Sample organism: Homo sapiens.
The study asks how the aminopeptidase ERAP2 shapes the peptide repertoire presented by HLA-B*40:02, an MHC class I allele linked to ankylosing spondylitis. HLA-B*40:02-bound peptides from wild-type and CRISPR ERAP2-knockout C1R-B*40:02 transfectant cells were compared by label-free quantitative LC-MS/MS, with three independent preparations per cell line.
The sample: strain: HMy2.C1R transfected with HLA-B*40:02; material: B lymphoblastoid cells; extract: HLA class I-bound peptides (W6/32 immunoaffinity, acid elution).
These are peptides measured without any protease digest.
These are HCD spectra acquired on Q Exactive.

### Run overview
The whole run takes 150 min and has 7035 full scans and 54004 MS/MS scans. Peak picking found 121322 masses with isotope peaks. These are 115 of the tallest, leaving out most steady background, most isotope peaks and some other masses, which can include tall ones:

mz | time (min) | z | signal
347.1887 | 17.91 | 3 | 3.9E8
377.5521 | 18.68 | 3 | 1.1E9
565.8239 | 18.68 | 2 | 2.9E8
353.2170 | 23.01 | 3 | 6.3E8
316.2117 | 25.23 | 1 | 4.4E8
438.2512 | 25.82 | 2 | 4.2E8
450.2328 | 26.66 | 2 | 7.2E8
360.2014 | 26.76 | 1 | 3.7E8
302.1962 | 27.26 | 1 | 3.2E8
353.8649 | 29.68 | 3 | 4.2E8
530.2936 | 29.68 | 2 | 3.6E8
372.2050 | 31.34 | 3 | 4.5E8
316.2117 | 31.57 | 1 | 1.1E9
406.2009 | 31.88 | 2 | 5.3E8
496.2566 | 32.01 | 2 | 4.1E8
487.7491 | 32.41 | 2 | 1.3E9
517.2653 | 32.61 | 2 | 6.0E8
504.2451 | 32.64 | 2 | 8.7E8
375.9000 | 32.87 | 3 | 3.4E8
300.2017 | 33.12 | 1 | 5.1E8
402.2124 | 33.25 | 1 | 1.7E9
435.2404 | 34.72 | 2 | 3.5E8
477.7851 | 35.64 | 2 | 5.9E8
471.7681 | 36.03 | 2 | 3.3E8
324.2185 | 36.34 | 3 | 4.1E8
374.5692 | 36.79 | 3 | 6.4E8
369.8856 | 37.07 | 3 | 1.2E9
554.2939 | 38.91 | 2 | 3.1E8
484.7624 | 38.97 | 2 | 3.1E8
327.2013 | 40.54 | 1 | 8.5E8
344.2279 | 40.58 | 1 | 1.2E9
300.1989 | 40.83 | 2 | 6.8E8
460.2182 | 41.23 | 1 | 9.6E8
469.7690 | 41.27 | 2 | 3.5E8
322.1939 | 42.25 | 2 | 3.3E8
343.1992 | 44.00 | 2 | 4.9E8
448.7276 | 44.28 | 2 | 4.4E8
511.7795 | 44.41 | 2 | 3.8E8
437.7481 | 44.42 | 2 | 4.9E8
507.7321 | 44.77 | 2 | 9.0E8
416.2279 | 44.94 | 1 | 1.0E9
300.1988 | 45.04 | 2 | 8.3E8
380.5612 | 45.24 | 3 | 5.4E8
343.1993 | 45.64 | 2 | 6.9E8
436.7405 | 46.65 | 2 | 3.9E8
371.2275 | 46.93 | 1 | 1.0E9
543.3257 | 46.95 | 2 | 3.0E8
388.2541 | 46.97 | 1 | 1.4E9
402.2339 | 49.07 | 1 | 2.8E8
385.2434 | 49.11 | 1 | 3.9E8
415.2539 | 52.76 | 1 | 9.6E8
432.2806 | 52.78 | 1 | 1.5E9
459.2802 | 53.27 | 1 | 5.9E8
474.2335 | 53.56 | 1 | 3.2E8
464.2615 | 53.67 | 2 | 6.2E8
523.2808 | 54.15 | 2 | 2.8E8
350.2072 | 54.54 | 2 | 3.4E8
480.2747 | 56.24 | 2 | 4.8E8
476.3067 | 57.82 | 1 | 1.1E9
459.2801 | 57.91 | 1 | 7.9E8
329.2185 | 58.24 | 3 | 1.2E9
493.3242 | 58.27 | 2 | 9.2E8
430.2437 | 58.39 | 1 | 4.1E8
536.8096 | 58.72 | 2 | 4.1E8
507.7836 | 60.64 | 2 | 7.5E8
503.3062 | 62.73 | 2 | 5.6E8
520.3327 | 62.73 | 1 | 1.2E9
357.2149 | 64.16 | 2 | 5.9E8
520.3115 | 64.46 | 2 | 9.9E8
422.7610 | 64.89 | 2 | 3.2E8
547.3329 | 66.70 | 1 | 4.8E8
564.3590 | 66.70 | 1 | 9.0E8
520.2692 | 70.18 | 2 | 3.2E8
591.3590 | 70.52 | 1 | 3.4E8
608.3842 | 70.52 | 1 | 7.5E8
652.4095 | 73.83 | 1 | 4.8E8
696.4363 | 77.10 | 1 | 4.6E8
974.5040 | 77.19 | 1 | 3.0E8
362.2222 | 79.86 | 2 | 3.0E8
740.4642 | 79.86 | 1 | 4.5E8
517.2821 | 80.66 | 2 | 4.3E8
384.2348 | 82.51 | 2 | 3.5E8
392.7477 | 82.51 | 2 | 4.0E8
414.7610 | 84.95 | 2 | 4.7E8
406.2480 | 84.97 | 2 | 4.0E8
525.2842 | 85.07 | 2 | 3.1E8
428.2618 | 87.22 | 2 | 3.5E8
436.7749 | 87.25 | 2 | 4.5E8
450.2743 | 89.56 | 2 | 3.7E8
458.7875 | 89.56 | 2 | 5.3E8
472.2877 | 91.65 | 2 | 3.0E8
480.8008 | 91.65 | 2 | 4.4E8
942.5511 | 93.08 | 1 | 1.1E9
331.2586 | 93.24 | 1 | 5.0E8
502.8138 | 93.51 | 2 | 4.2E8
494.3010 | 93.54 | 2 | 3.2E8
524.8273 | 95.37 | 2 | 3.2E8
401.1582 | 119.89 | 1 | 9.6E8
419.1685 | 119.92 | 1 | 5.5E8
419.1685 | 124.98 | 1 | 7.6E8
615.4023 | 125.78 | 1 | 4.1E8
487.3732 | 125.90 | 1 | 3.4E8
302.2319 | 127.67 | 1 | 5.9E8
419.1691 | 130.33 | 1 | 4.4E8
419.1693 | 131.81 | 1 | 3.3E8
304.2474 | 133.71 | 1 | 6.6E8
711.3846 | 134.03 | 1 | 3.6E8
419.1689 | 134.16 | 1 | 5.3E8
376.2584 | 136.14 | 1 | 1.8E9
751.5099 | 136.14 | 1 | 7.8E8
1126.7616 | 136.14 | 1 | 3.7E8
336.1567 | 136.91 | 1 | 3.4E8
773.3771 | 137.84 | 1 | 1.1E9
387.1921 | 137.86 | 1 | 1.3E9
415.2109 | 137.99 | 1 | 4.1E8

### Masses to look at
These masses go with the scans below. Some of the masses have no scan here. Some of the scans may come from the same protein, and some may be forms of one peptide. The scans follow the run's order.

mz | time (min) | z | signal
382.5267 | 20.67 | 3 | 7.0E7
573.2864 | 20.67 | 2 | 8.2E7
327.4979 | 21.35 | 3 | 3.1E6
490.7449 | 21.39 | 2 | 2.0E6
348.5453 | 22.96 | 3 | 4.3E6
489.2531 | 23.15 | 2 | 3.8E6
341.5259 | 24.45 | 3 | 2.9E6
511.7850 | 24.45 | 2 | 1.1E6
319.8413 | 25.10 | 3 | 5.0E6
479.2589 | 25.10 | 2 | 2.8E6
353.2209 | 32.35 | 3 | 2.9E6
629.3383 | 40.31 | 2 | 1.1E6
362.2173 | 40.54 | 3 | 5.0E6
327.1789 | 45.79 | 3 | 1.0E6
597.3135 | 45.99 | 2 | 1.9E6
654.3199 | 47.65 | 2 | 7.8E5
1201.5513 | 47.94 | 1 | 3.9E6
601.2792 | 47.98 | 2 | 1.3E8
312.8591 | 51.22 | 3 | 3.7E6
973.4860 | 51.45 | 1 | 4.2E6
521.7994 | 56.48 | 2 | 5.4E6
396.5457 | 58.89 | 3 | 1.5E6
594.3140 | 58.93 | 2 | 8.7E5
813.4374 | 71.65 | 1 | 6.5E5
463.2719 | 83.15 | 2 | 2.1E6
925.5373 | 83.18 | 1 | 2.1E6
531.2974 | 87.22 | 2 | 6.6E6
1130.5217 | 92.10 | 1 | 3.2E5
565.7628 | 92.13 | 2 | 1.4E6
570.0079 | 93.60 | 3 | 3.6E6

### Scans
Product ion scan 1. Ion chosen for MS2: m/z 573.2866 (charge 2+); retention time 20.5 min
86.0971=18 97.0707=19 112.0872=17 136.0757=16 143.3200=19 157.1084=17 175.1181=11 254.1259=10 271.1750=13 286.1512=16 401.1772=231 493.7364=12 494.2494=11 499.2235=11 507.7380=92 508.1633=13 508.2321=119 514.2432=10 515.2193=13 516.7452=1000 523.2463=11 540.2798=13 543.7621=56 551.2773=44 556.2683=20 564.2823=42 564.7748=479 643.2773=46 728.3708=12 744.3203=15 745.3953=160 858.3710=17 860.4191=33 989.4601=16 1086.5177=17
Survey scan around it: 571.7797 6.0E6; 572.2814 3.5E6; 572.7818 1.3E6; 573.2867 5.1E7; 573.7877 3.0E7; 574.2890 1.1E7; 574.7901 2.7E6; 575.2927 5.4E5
Candidate: REDNQTNRL (confidence 99%)
Assignments: 86.0971 (immonium L/I), 112.0872 (immonium R-NH3), 271.1750 (y2-NH3+), 286.1512 (b2+), 401.1772 (b3+), 499.2235 (b8-NH3++), 507.7380 (b8++), 515.2193 (b4+), 564.2823 (parent-H2O++), 564.7748 (parent-NH3++), 643.2773 (b5+), 728.3708 (y6-NH3+), 744.3203 (b6+), 745.3953 (y6+), 858.3710 (b7+), 860.4191 (y7+), 989.4601 (y8+)

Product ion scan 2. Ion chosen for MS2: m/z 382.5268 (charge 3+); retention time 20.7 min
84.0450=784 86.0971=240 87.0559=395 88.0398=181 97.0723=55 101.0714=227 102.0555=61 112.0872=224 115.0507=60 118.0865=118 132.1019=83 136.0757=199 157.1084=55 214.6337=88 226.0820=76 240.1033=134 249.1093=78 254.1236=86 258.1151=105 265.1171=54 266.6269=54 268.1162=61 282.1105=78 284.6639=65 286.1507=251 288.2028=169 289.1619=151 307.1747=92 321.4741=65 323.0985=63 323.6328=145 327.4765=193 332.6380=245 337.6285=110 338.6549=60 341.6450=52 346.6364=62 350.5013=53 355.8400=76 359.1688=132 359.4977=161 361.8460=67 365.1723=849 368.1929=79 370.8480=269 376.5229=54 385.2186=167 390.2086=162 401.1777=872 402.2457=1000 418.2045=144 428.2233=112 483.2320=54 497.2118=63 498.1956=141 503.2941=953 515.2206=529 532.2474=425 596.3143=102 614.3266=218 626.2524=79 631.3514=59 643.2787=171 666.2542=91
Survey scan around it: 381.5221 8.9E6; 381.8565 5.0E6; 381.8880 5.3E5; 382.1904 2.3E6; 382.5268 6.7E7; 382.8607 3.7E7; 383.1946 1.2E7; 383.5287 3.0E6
The same neutral mass as scan 1, in a different charge state and at about the same time. The peaks in common include scan 1's b2+, b3+, b4+ and b5+.
Candidate: REDNQTNRL (confidence 99%)
Assignments: 84.0450 (immonium E-H2O), 86.0971 (immonium L/I), 87.0559 (immonium N), 88.0398 (immonium D), 101.0714 (immonium Q), 102.0555 (immonium E), 112.0872 (immonium R-NH3), 132.1019 (y1+), 249.1093 (b4-H2O++), 258.1151 (b4++), 286.1507 (b2+), 288.2028 (y2+), 307.1747 (y5-H2O++), 376.5229 (parent-H2O+++), 385.2186 (y3-NH3+), 401.1777 (b3+), 402.2457 (y3+), 497.2118 (b4-H2O+), 498.1956 (b4-NH3+), 503.2941 (y4+), 515.2206 (b4+), 614.3266 (y5-NH3+), 626.2524 (b5-NH3+), 631.3514 (y5+), 643.2787 (b5+)

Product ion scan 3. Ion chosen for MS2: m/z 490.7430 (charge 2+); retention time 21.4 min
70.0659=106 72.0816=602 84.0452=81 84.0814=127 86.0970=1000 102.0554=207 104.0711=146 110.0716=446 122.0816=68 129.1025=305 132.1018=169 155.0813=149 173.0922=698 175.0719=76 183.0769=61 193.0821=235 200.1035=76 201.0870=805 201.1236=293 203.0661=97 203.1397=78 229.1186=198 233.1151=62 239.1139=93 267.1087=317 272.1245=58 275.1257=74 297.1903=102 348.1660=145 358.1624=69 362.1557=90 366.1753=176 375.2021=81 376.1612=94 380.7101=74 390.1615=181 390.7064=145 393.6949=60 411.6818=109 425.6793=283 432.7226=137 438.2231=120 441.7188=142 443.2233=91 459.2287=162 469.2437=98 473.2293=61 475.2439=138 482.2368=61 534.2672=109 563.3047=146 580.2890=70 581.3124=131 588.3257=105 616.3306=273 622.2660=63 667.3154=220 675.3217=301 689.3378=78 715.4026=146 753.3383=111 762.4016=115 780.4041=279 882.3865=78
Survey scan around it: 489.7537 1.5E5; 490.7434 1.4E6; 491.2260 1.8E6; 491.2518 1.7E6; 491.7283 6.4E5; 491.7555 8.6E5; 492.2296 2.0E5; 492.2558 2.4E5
Candidate: AEISHHISS (confidence 99%)
Assignments: 84.0452 (immonium E-H2O), 86.0970 (immonium L/I), 102.0554 (immonium E), 110.0716 (immonium H), 173.0922 (a2+), 175.0719 (y2-H2O+), 183.0769 (b2-H2O+), 193.0821 (y2+), 201.0870 (b2+), 201.1236 (int IS), 275.1257 (int HH), 362.1557 (int SHH), 390.7064 (y7++), 438.2231 (b8++), 443.2233 (y4+), 475.2439 (int ISHH), 482.2368 (parent-NH3++), 580.2890 (y5+), 667.3154 (y6+), 675.3217 (b6+), 780.4041 (y7+)

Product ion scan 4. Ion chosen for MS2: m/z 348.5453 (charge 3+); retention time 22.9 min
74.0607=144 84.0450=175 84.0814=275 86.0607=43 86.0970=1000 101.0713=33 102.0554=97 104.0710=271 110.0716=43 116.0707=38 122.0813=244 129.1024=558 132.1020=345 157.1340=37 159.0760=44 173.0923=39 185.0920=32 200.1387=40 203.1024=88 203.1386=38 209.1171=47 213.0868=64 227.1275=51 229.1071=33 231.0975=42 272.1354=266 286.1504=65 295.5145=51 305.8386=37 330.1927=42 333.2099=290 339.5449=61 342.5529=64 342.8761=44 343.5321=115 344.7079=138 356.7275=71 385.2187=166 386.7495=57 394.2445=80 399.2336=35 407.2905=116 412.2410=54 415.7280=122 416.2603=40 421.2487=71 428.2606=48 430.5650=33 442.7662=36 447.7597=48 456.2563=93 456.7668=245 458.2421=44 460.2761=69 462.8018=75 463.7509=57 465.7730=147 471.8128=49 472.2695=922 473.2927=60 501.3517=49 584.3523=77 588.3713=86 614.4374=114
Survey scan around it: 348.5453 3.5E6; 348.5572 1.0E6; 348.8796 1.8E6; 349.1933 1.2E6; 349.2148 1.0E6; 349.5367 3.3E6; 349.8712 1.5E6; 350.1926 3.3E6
Candidate: RDLAKKEAL (confidence 99%)
Assignments: 84.0450 (immonium E-H2O), 84.0814 (immonium K-NH3), 86.0970 (immonium L/I), 102.0554 (immonium E), 132.1020 (y1+), 203.1386 (y2+), 272.1354 (b2+), 356.7275 (b6++), 385.2187 (b3+), 386.7495 (y7++), 412.2410 (b7-H2O++), 421.2487 (b7++), 428.2606 (a4+), 447.7597 (b8-H2O++), 456.2563 (b4+), 456.7668 (b8++), 460.2761 (y4+), 584.3523 (b5+), 588.3713 (y5+)

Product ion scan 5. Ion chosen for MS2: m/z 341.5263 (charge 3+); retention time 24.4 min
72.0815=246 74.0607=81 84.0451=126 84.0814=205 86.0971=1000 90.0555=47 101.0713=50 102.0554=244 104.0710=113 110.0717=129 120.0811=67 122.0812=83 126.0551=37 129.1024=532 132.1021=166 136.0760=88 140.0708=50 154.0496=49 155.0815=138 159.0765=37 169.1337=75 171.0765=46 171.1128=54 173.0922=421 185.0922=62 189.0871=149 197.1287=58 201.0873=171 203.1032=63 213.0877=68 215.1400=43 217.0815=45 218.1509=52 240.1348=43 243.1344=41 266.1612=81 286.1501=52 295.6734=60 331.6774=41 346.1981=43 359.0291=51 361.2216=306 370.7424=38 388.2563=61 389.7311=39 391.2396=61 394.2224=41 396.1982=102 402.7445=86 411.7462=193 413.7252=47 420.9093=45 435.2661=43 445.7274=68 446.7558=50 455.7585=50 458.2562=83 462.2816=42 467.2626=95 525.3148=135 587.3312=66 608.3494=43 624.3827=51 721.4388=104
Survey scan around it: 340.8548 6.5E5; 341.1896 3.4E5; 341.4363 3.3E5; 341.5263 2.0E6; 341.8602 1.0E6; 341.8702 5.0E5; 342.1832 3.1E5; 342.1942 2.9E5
Candidate: AETPVHKQI (confidence 99%)
Assignments: 72.0815 (immonium V), 74.0607 (immonium T), 84.0451 (immonium E-H2O), 84.0814 (immonium K-NH3), 86.0971 (immonium L/I), 101.0713 (immonium Q), 102.0554 (immonium E), 110.0717 (immonium H), 132.1021 (y1+), 169.1337 (int PV-CO), 173.0922 (a2+), 197.1287 (int PV), 201.0873 (b2+), 243.1344 (y2-NH3+), 266.1612 (int HK), 361.2216 (y6++), 388.2563 (y3+), 394.2224 (int HKQ), 402.7445 (y7-H2O++), 411.7462 (y7++), 462.2816 (int PVHK), 467.2626 (y8-H2O++), 525.3148 (y4+), 624.3827 (y5+), 721.4388 (y6+)

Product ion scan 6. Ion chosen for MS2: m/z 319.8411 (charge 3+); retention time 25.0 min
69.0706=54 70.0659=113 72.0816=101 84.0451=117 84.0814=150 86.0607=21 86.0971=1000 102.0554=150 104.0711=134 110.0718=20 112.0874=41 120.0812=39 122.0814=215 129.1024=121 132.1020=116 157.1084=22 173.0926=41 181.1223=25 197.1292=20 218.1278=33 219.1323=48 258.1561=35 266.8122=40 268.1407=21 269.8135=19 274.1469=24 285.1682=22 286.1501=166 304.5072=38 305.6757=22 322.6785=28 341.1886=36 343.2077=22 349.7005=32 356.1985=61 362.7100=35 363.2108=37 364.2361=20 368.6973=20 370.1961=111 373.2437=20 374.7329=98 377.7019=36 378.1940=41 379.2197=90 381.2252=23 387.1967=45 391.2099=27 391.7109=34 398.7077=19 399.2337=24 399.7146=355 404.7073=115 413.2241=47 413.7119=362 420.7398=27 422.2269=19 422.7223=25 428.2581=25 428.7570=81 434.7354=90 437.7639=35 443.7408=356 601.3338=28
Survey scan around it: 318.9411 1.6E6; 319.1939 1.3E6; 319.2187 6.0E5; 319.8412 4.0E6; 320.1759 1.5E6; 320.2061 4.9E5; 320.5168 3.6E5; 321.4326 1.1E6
Candidate: AERPRESL (confidence 99%)
Assignments: 70.0659 (immonium P), 84.0451 (immonium E-H2O), 86.0971 (immonium L/I), 102.0554 (immonium E), 112.0874 (immonium R-NH3), 132.1020 (y1+), 173.0926 (a2+), 219.1323 (y2+), 258.1561 (int ER-CO), 268.1407 (int ER-H2O), 286.1501 (int ER), 305.6757 (b5++), 370.1961 (b6++), 379.2197 (y6++), 404.7073 (b7-H2O++), 413.7119 (b7++), 434.7354 (y7-H2O++), 443.7408 (y7++), 601.3338 (y5+)

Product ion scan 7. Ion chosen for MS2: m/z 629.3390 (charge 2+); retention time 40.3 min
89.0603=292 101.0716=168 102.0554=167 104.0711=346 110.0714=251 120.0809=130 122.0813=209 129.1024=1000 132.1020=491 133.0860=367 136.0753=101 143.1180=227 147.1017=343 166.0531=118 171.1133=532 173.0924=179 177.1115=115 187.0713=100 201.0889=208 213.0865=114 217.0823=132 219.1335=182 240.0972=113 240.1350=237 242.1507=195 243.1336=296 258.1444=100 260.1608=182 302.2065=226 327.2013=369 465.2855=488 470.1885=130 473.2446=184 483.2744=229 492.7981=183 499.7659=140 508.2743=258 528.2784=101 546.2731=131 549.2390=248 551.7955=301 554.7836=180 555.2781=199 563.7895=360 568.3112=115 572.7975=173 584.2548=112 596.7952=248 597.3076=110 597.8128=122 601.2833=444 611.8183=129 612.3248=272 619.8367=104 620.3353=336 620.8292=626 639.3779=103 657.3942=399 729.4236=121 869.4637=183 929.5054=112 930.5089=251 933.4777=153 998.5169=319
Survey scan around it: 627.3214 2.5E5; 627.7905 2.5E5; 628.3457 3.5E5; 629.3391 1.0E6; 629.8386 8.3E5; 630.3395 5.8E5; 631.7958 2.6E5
Candidate: KEKLGTPDEQL (confidence 99%)
Assignments: 101.0716 (immonium Q), 102.0554 (immonium E), 132.1020 (y1+), 240.1350 (b2-H2O+), 242.1507 (y2-H2O+), 243.1336 (y2-NH3+), 258.1444 (b2+), 260.1608 (y2+), 470.1885 (int PDEQ), 499.7659 (b9++), 554.7836 (b10-H2O++), 555.2781 (b10-NH3++), 563.7895 (b10++), 584.2548 (y5-NH3+), 601.2833 (y5+), 620.3353 (parent-H2O++), 620.8292 (parent-NH3++), 639.3779 (b6-H2O+), 657.3942 (b6+), 998.5169 (b9+)

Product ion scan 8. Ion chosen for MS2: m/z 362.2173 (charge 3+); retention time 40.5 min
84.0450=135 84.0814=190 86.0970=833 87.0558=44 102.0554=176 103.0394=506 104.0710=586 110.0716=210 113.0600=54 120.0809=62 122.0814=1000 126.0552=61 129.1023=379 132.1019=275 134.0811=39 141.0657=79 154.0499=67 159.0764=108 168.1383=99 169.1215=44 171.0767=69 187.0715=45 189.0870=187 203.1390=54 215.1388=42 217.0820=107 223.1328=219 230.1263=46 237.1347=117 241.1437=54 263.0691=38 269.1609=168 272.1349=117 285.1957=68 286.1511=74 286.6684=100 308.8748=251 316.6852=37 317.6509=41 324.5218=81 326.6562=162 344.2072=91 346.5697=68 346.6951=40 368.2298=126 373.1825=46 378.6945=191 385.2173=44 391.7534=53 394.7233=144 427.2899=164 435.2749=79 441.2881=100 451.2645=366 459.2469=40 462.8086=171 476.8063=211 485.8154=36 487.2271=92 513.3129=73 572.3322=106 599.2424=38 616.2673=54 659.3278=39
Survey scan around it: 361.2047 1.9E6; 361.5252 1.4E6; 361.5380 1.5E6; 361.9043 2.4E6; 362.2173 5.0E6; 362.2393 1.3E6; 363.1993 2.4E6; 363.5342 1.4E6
Candidate: RDLKHFRI (confidence 95%)
Assignments: 84.0814 (immonium K-NH3), 86.0970 (immonium L/I), 110.0716 (immonium H), 120.0809 (immonium F), 132.1019 (y1+), 272.1349 (b2+), 286.6684 (y4++), 316.6852 (b5-H2O++), 385.2173 (b3+), 435.2749 (y3+), 513.3129 (b4+), 572.3322 (y4+)

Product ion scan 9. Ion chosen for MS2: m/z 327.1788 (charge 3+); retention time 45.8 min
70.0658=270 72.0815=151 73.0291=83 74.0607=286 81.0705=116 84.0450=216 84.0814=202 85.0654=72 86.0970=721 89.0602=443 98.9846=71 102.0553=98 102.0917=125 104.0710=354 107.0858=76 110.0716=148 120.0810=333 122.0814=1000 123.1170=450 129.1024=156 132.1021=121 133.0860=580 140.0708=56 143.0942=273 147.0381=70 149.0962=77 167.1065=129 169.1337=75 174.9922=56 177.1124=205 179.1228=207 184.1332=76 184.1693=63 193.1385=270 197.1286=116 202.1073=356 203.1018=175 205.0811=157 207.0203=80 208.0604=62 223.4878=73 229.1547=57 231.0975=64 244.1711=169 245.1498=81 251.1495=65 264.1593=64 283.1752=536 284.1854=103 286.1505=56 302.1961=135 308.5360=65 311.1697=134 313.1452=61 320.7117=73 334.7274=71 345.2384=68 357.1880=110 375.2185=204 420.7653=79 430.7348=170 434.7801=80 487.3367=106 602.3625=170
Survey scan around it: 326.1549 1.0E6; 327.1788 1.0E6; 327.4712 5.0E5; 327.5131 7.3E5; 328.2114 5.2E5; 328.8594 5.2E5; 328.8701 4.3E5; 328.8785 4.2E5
Candidate: TEFDARKL (confidence 95%)
Assignments: 74.0607 (a1+), 84.0450 (immonium E-H2O), 84.0814 (immonium K-NH3), 86.0970 (immonium L/I), 102.0553 (immonium E), 120.0810 (immonium F), 132.1021 (y1+), 203.1018 (a2+), 231.0975 (b2+), 244.1711 (y4++), 375.2185 (y6++), 430.7348 (y7-H2O++), 487.3367 (y4+), 602.3625 (y5+)

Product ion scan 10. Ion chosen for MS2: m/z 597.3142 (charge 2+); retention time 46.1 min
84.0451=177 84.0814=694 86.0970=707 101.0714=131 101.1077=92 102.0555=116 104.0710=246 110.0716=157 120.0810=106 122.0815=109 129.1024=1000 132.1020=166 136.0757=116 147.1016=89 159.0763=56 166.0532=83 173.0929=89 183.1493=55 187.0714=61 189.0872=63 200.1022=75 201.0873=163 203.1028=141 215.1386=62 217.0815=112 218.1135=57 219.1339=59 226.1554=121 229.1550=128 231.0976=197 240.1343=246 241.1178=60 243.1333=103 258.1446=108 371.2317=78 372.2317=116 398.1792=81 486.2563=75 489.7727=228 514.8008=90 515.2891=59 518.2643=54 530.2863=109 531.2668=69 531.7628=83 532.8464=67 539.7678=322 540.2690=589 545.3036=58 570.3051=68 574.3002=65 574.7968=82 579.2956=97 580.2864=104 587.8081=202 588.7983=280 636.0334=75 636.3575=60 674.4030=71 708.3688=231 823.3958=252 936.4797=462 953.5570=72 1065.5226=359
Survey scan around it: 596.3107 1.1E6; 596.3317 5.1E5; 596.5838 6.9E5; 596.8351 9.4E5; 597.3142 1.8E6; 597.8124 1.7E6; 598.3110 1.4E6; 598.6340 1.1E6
Candidate: KEIDYQREL (confidence 99%)
Assignments: 84.0451 (immonium E-H2O), 84.0814 (immonium K-NH3), 86.0970 (immonium L/I), 101.0714 (immonium Q), 101.1077 (a1+), 102.0555 (immonium E), 132.1020 (y1+), 136.0757 (immonium Y), 240.1343 (b2-H2O+), 241.1178 (b2-NH3+), 243.1333 (y2-H2O+), 258.1446 (b2+), 371.2317 (b3+), 486.2563 (b4+), 531.7628 (b8++), 545.3036 (y4+), 588.7983 (parent-NH3++), 708.3688 (y5+), 823.3958 (y6+), 936.4797 (y7+), 1065.5226 (y8+)

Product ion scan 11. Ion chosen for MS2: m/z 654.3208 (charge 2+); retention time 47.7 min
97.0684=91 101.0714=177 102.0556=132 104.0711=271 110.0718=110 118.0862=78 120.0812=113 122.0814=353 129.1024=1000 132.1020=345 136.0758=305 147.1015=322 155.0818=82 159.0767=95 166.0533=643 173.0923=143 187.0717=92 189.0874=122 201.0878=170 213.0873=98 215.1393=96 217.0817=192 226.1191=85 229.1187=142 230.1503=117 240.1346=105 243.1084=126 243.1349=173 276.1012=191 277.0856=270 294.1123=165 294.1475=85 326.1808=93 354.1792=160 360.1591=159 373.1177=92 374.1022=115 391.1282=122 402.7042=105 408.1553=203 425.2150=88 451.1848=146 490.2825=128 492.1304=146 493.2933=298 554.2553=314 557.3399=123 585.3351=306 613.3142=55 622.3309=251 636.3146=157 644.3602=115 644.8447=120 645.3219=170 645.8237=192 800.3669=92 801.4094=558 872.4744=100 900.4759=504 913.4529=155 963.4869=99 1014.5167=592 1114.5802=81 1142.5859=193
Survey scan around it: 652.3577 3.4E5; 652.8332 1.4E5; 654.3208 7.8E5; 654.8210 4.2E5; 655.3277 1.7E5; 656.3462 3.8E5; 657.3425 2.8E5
Candidate: RDISISEVNQM(ox) (confidence 90%)
Assignments: 101.0714 (immonium Q), 102.0556 (immonium E), 166.0533 (y1+), 276.1012 (y2-H2O+), 277.0856 (y2-NH3+), 294.1123 (y2+), 391.1282 (y3-NH3+), 408.1553 (y3+), 557.3399 (a5+), 585.3351 (b5+), 801.4094 (b7+), 900.4759 (b8+), 1014.5167 (b9+), 1114.5802 (a10+), 1142.5859 (b10+)

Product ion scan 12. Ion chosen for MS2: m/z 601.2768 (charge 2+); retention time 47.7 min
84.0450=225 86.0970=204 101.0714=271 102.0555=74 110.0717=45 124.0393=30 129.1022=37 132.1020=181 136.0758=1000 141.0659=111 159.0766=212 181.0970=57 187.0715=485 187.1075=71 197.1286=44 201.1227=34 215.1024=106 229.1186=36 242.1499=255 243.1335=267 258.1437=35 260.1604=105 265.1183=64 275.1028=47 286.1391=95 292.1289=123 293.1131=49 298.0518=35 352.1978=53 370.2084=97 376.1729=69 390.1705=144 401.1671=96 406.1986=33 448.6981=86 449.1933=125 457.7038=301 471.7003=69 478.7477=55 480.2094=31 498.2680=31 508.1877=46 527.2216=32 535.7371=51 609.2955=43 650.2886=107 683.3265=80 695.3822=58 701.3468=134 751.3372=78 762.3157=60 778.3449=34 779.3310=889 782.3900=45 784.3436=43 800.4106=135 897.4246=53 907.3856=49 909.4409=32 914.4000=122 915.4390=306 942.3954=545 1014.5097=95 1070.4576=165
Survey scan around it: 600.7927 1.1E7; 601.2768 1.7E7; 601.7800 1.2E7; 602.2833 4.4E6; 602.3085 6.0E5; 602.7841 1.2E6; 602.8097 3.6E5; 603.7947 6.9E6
Candidate: YERSNEYQL (confidence 99%)
Assignments: 84.0450 (immonium E-H2O), 86.0970 (immonium L/I), 101.0714 (immonium Q), 102.0555 (immonium E), 132.1020 (y1+), 136.0758 (immonium Y), 242.1499 (y2-H2O+), 243.1335 (y2-NH3+), 260.1604 (y2+), 265.1183 (a2+), 275.1028 (b2-H2O+), 292.1289 (int YQ), 293.1131 (b2+), 390.1705 (b6++), 406.1986 (y3-NH3+), 471.7003 (b7++), 527.2216 (b8-NH3++), 650.2886 (b5+), 751.3372 (a6+), 779.3310 (b6+), 909.4409 (y7+), 914.4000 (a7+), 942.3954 (b7+), 1070.4576 (b8+)

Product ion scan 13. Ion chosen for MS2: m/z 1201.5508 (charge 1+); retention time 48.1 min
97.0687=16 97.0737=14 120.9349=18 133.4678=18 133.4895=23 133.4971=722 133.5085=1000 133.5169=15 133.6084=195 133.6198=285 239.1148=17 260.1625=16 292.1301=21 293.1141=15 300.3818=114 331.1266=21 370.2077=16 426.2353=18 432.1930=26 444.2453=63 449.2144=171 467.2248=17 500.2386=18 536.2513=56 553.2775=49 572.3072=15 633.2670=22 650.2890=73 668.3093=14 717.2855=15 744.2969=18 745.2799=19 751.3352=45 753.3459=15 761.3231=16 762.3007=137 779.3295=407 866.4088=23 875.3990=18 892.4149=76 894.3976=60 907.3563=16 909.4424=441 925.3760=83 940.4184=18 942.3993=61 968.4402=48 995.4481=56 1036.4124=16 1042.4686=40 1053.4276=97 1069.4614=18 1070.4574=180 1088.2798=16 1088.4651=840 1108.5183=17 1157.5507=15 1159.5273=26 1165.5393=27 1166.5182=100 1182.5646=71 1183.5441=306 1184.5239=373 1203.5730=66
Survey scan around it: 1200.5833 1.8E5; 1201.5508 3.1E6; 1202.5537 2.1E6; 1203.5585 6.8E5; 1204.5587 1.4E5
Same neutral mass as scan 12, in a different charge state and at about the same time. Recurring here: that scan's b2+, b5+, b6+, b7+, b8+, y2+ and y7+.
Candidate: YERSNEYQL (confidence 99%)
Assignments: 260.1625 (y2+), 293.1141 (b2+), 331.1266 (int SNE), 449.2144 (b3+), 536.2513 (b4+), 633.2670 (b5-NH3+), 650.2890 (b5+), 751.3352 (a6+), 753.3459 (y6+), 761.3231 (b6-H2O+), 762.3007 (b6-NH3+), 779.3295 (b6+), 892.4149 (y7-NH3+), 909.4424 (y7+), 925.3760 (b7-NH3+), 942.3993 (b7+), 1042.4686 (a8+), 1053.4276 (b8-NH3+), 1070.4574 (b8+), 1183.5441 (parent-H2O+), 1184.5239 (parent-NH3+)

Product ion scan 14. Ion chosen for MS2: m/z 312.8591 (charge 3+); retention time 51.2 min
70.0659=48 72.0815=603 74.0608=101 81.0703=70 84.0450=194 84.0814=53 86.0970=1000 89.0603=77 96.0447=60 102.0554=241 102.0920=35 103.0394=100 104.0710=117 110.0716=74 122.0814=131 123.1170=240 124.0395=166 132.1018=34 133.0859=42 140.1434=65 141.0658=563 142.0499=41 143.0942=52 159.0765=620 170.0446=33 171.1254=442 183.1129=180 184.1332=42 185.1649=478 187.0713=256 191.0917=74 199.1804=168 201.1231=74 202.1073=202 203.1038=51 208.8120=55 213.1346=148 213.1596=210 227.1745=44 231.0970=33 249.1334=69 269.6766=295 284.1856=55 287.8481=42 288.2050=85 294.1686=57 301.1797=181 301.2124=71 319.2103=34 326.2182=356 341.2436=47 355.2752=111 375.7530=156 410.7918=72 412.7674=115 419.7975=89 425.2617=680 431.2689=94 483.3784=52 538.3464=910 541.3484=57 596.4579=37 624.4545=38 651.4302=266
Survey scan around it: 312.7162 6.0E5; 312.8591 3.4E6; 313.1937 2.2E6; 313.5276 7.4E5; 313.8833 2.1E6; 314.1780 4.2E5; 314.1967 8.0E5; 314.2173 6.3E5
Candidate: GEVLLHRL (confidence 99%)
Assignments: 72.0815 (immonium V), 84.0450 (immonium E-H2O), 86.0970 (immonium L/I), 102.0554 (immonium E), 110.0716 (immonium H), 132.1018 (y1+), 159.0765 (a2+), 185.1649 (int VL-CO), 187.0713 (b2+), 199.1804 (int LL-CO), 213.1346 (y3++), 213.1596 (int VL), 227.1745 (int LL), 269.6766 (y4++), 288.2050 (y2+), 294.1686 (int HR), 326.2182 (y5++), 375.7530 (y6++), 425.2617 (y3+), 431.2689 (y7-H2O++), 538.3464 (y4+), 651.4302 (y5+)

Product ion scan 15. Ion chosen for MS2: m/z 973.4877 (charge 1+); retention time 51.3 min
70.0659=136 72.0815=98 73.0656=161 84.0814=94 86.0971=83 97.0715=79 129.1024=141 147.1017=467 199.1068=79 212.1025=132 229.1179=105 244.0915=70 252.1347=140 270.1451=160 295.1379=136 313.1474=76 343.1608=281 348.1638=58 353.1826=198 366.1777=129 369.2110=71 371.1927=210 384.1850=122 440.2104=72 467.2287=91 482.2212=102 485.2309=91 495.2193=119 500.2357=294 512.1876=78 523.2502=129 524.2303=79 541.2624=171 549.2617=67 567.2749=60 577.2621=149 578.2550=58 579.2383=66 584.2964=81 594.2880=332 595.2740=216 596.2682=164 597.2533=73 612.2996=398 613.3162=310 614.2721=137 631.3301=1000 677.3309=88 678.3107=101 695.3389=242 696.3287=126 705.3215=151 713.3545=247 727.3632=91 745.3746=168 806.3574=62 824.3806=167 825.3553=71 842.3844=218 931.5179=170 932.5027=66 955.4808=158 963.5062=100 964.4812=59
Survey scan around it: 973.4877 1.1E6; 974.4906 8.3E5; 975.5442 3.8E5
Candidate: VENPTATEI (confidence 99%)
Assignments: 70.0659 (immonium P), 72.0815 (immonium V), 86.0971 (immonium L/I), 199.1068 (int PT), 212.1025 (int NP), 229.1179 (b2+), 244.0915 (int EN), 252.1347 (int PTA-H2O), 270.1451 (int PTA), 343.1608 (b3+), 371.1927 (int PTAT), 384.1850 (int NPTA), 440.2104 (b4+), 500.2357 (int PTATE), 523.2502 (b5-H2O+), 524.2303 (b5-NH3+), 541.2624 (b5+), 594.2880 (b6-H2O+), 595.2740 (b6-NH3+), 612.2996 (b6+), 613.3162 (y6-H2O+), 631.3301 (y6+), 695.3389 (b7-H2O+), 696.3287 (b7-NH3+), 713.3545 (b7+), 727.3632 (y7-H2O+), 745.3746 (y7+), 824.3806 (b8-H2O+), 825.3553 (b8-NH3+), 842.3844 (b8+), 955.4808 (parent-H2O+)

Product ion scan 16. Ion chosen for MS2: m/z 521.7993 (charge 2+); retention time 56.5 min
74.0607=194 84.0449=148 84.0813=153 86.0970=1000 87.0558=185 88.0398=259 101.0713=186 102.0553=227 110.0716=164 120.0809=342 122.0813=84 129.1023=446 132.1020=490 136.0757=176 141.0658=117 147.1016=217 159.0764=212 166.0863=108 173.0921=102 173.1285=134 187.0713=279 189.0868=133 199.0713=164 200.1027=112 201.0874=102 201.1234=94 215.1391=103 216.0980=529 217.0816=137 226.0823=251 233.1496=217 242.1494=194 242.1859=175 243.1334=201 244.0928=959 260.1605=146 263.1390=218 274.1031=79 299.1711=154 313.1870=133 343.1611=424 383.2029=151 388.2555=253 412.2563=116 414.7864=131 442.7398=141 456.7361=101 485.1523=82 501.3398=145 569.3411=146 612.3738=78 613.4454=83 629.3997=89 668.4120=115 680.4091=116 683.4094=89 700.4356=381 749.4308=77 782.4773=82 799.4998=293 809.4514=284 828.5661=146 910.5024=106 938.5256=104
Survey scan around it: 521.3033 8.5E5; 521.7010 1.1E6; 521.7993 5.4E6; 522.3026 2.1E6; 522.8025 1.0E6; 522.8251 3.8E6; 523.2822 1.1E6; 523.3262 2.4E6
Candidate: NEVAQLKQL (confidence 99%)
Assignments: 84.0449 (immonium E-H2O), 84.0813 (immonium K-NH3), 86.0970 (immonium L/I), 87.0558 (a1+), 101.0713 (immonium Q), 102.0553 (immonium E), 132.1020 (y1+), 200.1027 (int AQ), 216.0980 (a2+), 226.0823 (b2-H2O+), 242.1494 (y2-H2O+), 242.1859 (int LK), 243.1334 (y2-NH3+), 244.0928 (b2+), 260.1605 (y2+), 299.1711 (int VAQ), 313.1870 (int AQL), 343.1611 (b3+), 388.2555 (y3+), 412.2563 (int VAQL), 501.3398 (y4+), 612.3738 (y5-NH3+), 629.3997 (y5+), 683.4094 (y6-NH3+), 700.4356 (y6+), 782.4773 (y7-NH3+), 799.4998 (y7+)

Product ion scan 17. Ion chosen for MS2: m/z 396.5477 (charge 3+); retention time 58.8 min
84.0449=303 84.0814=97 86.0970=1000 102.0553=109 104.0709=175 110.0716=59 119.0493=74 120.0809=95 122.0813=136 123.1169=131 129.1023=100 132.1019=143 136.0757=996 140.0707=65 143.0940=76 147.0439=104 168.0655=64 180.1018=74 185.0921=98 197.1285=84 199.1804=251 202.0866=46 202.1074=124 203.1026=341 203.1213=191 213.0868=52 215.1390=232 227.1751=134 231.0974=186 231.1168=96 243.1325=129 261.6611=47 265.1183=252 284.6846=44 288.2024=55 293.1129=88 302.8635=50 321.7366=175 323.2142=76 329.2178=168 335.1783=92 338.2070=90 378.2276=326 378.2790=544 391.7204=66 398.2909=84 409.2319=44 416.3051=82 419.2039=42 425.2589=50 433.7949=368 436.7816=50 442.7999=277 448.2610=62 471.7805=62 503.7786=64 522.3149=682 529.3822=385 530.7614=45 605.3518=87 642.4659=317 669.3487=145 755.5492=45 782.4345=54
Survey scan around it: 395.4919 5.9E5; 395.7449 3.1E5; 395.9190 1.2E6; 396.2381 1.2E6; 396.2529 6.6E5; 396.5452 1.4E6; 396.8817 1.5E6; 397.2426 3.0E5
Candidate: YELLM(ox)PHRI (confidence 99%)
Assignments: 84.0449 (immonium E-H2O), 86.0970 (immonium L/I), 102.0553 (immonium E), 110.0716 (immonium H), 132.1019 (y1+), 136.0757 (immonium Y), 261.6611 (y4++), 265.1183 (a2+), 288.2024 (y2+), 293.1129 (b2+), 335.1783 (y5++), 391.7204 (y6++), 425.2589 (y3+), 448.2610 (y7++), 503.7786 (y8-H2O++), 522.3149 (y4+), 605.3518 (y5-CH4SO+), 669.3487 (y5+), 782.4345 (y6+)

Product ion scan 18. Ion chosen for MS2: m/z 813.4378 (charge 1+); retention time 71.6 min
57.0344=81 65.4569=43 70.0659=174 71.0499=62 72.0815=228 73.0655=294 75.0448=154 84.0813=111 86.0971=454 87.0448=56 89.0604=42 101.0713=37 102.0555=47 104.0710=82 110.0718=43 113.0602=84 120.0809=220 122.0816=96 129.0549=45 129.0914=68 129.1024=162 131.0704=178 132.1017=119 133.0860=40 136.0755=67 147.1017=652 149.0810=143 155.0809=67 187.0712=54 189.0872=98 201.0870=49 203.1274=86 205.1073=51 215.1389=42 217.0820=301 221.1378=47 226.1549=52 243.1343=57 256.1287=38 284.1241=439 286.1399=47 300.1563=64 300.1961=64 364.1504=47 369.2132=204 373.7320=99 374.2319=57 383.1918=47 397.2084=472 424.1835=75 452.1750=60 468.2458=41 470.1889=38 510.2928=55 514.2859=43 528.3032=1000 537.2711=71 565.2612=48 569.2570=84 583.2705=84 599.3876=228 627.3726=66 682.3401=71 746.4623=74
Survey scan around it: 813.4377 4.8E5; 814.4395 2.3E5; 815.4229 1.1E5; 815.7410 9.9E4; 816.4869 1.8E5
Candidate: ADVPGEIL (confidence 95%)
Assignments: 70.0659 (immonium P), 72.0815 (immonium V), 86.0971 (immonium L/I), 102.0555 (immonium E), 132.1017 (y1+), 187.0712 (b2+), 284.1241 (int PGE), 286.1399 (b3+), 300.1563 (int GEI), 374.2319 (y3+), 383.1918 (b4+), 397.2084 (int PGEI), 510.2928 (y5-H2O+), 528.3032 (y5+), 569.2570 (b6+), 627.3726 (y6+), 682.3401 (b7+)

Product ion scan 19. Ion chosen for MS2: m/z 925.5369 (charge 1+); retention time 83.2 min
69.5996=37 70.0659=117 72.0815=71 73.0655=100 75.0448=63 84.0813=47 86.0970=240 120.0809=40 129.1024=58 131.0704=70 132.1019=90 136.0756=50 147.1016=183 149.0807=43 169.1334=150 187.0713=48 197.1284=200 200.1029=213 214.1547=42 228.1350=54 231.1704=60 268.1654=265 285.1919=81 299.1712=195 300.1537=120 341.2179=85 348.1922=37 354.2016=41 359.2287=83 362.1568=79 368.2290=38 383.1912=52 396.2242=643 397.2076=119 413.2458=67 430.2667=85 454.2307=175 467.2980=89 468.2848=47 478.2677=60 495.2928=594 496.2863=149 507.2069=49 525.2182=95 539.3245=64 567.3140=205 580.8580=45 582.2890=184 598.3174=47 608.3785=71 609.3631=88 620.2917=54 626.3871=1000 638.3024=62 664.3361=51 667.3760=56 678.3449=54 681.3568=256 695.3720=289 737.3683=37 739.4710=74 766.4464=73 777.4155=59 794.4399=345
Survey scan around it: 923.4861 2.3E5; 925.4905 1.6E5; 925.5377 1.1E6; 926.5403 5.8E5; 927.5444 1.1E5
Candidate: GEIPVAQVL (confidence 99%)
Assignments: 70.0659 (immonium P), 72.0815 (immonium V), 86.0970 (immonium L/I), 132.1019 (y1+), 169.1334 (int PV-CO), 187.0713 (b2+), 197.1284 (int PV), 200.1029 (int AQ), 228.1350 (int QV), 231.1704 (y2+), 268.1654 (int PVA), 299.1712 (int VAQ), 300.1537 (b3+), 341.2179 (y3-H2O+), 359.2287 (y3+), 396.2242 (int PVAQ), 397.2076 (b4+), 430.2667 (y4+), 478.2677 (b5-H2O+), 495.2928 (int PVAQV), 567.3140 (b6+), 609.3631 (y6-NH3+), 626.3871 (y6+), 667.3760 (a7+), 678.3449 (b7-NH3+), 695.3720 (b7+), 739.4710 (y7+), 766.4464 (a8+), 777.4155 (b8-NH3+), 794.4399 (b8+)

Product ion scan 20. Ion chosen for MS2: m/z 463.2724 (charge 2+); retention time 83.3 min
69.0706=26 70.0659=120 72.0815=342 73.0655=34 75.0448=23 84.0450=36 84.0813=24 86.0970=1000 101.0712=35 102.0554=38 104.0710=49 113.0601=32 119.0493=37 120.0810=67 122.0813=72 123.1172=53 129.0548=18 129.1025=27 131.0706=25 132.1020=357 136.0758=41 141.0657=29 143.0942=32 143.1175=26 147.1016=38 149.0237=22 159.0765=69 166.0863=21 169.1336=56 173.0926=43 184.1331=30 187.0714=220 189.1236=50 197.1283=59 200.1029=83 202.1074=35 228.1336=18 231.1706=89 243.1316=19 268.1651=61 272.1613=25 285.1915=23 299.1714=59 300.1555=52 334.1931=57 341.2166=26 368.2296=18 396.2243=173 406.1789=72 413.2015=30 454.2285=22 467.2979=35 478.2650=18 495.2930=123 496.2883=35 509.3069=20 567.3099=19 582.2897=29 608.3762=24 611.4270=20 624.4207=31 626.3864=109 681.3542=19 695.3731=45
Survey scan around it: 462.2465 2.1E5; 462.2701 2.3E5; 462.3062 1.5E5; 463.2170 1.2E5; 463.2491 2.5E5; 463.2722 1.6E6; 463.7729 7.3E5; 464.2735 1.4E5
The same neutral mass as scan 19, in a different charge state and at about the same time. Recurring here: that scan's b2+, b3+, b6+, b7+, y1+, y2+ and y6+.
Candidate: GEIPVAQVL (confidence 98%)
Assignments: 70.0659 (immonium P), 72.0815 (immonium V), 84.0450 (immonium E-H2O), 86.0970 (immonium L/I), 101.0712 (immonium Q), 102.0554 (immonium E), 132.1020 (y1+), 159.0765 (a2+), 169.1336 (int PV-CO), 187.0714 (b2+), 197.1283 (int PV), 200.1029 (int AQ), 228.1336 (int QV), 231.1706 (y2+), 268.1651 (int PVA), 272.1613 (a3+), 299.1714 (int VAQ), 300.1555 (b3+), 341.2166 (y3-H2O+), 396.2243 (int PVAQ), 478.2650 (b5-H2O+), 495.2930 (int PVAQV), 567.3099 (b6+), 626.3864 (y6+), 695.3731 (b7+)

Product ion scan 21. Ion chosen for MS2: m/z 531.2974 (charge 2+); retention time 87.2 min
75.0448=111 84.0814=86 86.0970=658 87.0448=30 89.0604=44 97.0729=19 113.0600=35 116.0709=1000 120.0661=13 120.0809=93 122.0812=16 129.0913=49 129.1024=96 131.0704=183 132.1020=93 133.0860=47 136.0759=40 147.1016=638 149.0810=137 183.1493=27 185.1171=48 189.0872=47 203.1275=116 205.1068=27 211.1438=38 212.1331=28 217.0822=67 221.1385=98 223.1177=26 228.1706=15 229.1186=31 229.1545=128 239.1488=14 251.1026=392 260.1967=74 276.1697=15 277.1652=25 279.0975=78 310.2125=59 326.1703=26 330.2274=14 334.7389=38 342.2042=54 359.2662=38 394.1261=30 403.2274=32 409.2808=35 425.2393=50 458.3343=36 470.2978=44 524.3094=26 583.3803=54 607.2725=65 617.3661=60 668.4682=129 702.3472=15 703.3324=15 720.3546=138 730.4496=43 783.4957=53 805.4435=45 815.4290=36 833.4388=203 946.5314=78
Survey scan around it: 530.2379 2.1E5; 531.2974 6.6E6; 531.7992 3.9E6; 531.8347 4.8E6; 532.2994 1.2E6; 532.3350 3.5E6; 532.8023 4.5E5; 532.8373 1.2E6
Candidate: SEFKDLILP (confidence 99%)
Assignments: 84.0814 (immonium K-NH3), 86.0970 (immonium L/I), 116.0709 (y1+), 120.0809 (immonium F), 189.0872 (a2+), 211.1438 (y2-H2O+), 217.0822 (b2+), 229.1186 (int DL), 229.1545 (y2+), 276.1697 (int FK), 342.2042 (int DLI), 470.2978 (int KDLI), 607.2725 (b5+), 702.3472 (b6-H2O+), 703.3324 (b6-NH3+), 720.3546 (b6+), 805.4435 (a7+), 815.4290 (b7-H2O+), 833.4388 (b7+), 946.5314 (b8+)

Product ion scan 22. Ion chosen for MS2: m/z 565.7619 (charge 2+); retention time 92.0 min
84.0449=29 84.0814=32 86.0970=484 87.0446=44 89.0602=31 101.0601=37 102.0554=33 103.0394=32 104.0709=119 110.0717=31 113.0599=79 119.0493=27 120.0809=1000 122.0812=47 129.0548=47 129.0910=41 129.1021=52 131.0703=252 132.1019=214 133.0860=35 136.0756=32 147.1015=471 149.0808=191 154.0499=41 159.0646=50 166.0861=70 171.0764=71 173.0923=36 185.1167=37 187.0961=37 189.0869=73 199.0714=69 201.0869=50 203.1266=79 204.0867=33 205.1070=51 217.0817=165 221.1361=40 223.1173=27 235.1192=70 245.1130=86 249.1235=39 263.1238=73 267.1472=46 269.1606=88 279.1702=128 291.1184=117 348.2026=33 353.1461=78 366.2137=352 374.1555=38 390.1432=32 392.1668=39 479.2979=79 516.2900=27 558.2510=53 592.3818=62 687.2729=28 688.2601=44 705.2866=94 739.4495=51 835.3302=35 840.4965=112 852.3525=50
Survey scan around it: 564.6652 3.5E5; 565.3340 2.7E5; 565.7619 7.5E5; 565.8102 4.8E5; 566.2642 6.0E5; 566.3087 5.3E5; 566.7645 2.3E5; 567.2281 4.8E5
Candidate: SEVNQM(ox)FFL (confidence 99%)
Assignments: 84.0449 (immonium E-H2O), 86.0970 (immonium L/I), 102.0554 (immonium E), 120.0809 (immonium F), 132.1019 (y1+), 189.0869 (a2+), 199.0714 (b2-H2O+), 217.0817 (b2+), 279.1702 (y2+), 390.1432 (int NQM(ox)), 558.2510 (b5+), 687.2729 (b6-H2O+), 688.2601 (b6-NH3+), 705.2866 (b6+), 835.3302 (b7-NH3+), 852.3525 (b7+)

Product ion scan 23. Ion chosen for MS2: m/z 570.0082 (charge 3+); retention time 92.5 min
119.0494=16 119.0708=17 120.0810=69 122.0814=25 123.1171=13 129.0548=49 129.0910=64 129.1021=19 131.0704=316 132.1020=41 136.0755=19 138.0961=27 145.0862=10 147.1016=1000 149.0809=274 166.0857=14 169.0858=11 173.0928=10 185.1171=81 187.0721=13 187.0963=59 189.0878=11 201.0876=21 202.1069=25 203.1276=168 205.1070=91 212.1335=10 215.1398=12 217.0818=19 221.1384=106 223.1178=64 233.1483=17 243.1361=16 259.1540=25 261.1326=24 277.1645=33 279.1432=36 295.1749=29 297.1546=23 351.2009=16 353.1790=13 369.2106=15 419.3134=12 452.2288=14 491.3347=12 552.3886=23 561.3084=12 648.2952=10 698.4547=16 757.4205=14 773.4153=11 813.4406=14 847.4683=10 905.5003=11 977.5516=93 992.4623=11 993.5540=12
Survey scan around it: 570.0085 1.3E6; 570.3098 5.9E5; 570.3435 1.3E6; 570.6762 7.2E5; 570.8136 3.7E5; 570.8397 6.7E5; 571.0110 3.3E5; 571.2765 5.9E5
Candidate: unknown

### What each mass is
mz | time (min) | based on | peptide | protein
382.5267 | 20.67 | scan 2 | REDNQTNRL | GNAS
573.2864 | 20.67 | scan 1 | REDNQTNRL | GNAS
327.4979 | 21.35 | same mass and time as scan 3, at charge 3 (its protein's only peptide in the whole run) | AEISHHISS | GTSF1 (rests on one peptide)
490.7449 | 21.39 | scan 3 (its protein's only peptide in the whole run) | AEISHHISS | GTSF1 (rests on one peptide)
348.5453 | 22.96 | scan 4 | RDLAKKEAL | CHD1
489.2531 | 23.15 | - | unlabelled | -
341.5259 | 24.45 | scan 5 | AETPVHKQI | TICRR
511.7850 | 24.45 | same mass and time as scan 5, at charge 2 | AETPVHKQI | TICRR
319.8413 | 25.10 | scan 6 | AERPRESL | GCSAM
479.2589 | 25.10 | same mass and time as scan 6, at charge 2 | AERPRESL | GCSAM
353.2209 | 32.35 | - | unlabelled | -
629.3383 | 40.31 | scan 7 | KEKLGTPDEQL | GCN1
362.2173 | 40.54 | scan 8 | RDLKHFRI | UTP15
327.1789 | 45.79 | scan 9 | TEFDARKL | CHD1 (or a close relative)
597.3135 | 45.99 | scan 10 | KEIDYQREL | UTP15
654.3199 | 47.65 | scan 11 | RDISISEVNQM(ox) | PIGP
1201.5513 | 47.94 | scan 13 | YERSNEYQL | GNAS
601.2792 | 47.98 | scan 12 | YERSNEYQL | GNAS
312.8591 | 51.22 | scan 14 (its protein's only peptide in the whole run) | GEVLLHRL | ANAPC4 (rests on one peptide)
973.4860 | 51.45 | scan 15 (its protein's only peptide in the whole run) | VENPTATEI | SRP19 (rests on one peptide)
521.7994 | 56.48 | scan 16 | NEVAQLKQL | ATF2 (or a close relative)
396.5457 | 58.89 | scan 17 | YELLM(ox)PHRI | GCSAM
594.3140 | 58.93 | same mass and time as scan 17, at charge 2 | YELLM(ox)PHRI | GCSAM
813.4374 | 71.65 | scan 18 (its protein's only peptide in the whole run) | ADVPGEIL | MSH3 (rests on one peptide)
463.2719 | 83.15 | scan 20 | GEIPVAQVL | DGKE
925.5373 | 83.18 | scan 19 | GEIPVAQVL | DGKE
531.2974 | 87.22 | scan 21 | SEFKDLILP | GCN1
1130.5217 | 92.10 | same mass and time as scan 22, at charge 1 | SEVNQM(ox)FFL | PIGP
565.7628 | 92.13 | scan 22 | SEVNQM(ox)FFL | PIGP
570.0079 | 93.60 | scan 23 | unlabelled | -

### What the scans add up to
- Scans 1, 2, 12 and 13: 2 peptides of Guanine nucleotide-binding protein G(s) subunit alpha isoforms short (GNAS, P63092). These scans cover residues 163-171 and 258-266 of its 394 residues.
- Scans 4 and 9: 2 peptides of Chromodomain-helicase-DNA-binding protein 1 (CHD1, O14646). These scans cover residues 1315-1323 and 1486-1493 of its 1710 residues. 1 of the peptides could also come from a close relative.
- Scans 6 and 17: 2 peptides of Germinal center-associated signaling and motility protein (GCSAM, Q8N6F7). These scans cover residues 114-121 and 148-156 of its 178 residues.
- Scans 7 and 21: 2 peptides of Stalled ribosome sensor GCN1 (GCN1, Q92616). These scans cover residues 256-264 and 2121-2131 of its 2671 residues.
- Scans 8 and 10: 2 peptides of U3 small nucleolar RNA-associated protein 15 homolog (UTP15, Q8TED0). These scans cover residues 366-373 and 472-480 of its 518 residues.
- Scans 11 and 22: 2 peptides of Phosphatidylinositol N-acetylglucosaminyltransferase subunit P (PIGP, P57054). These scans cover residues 136-149 of its 158 residues.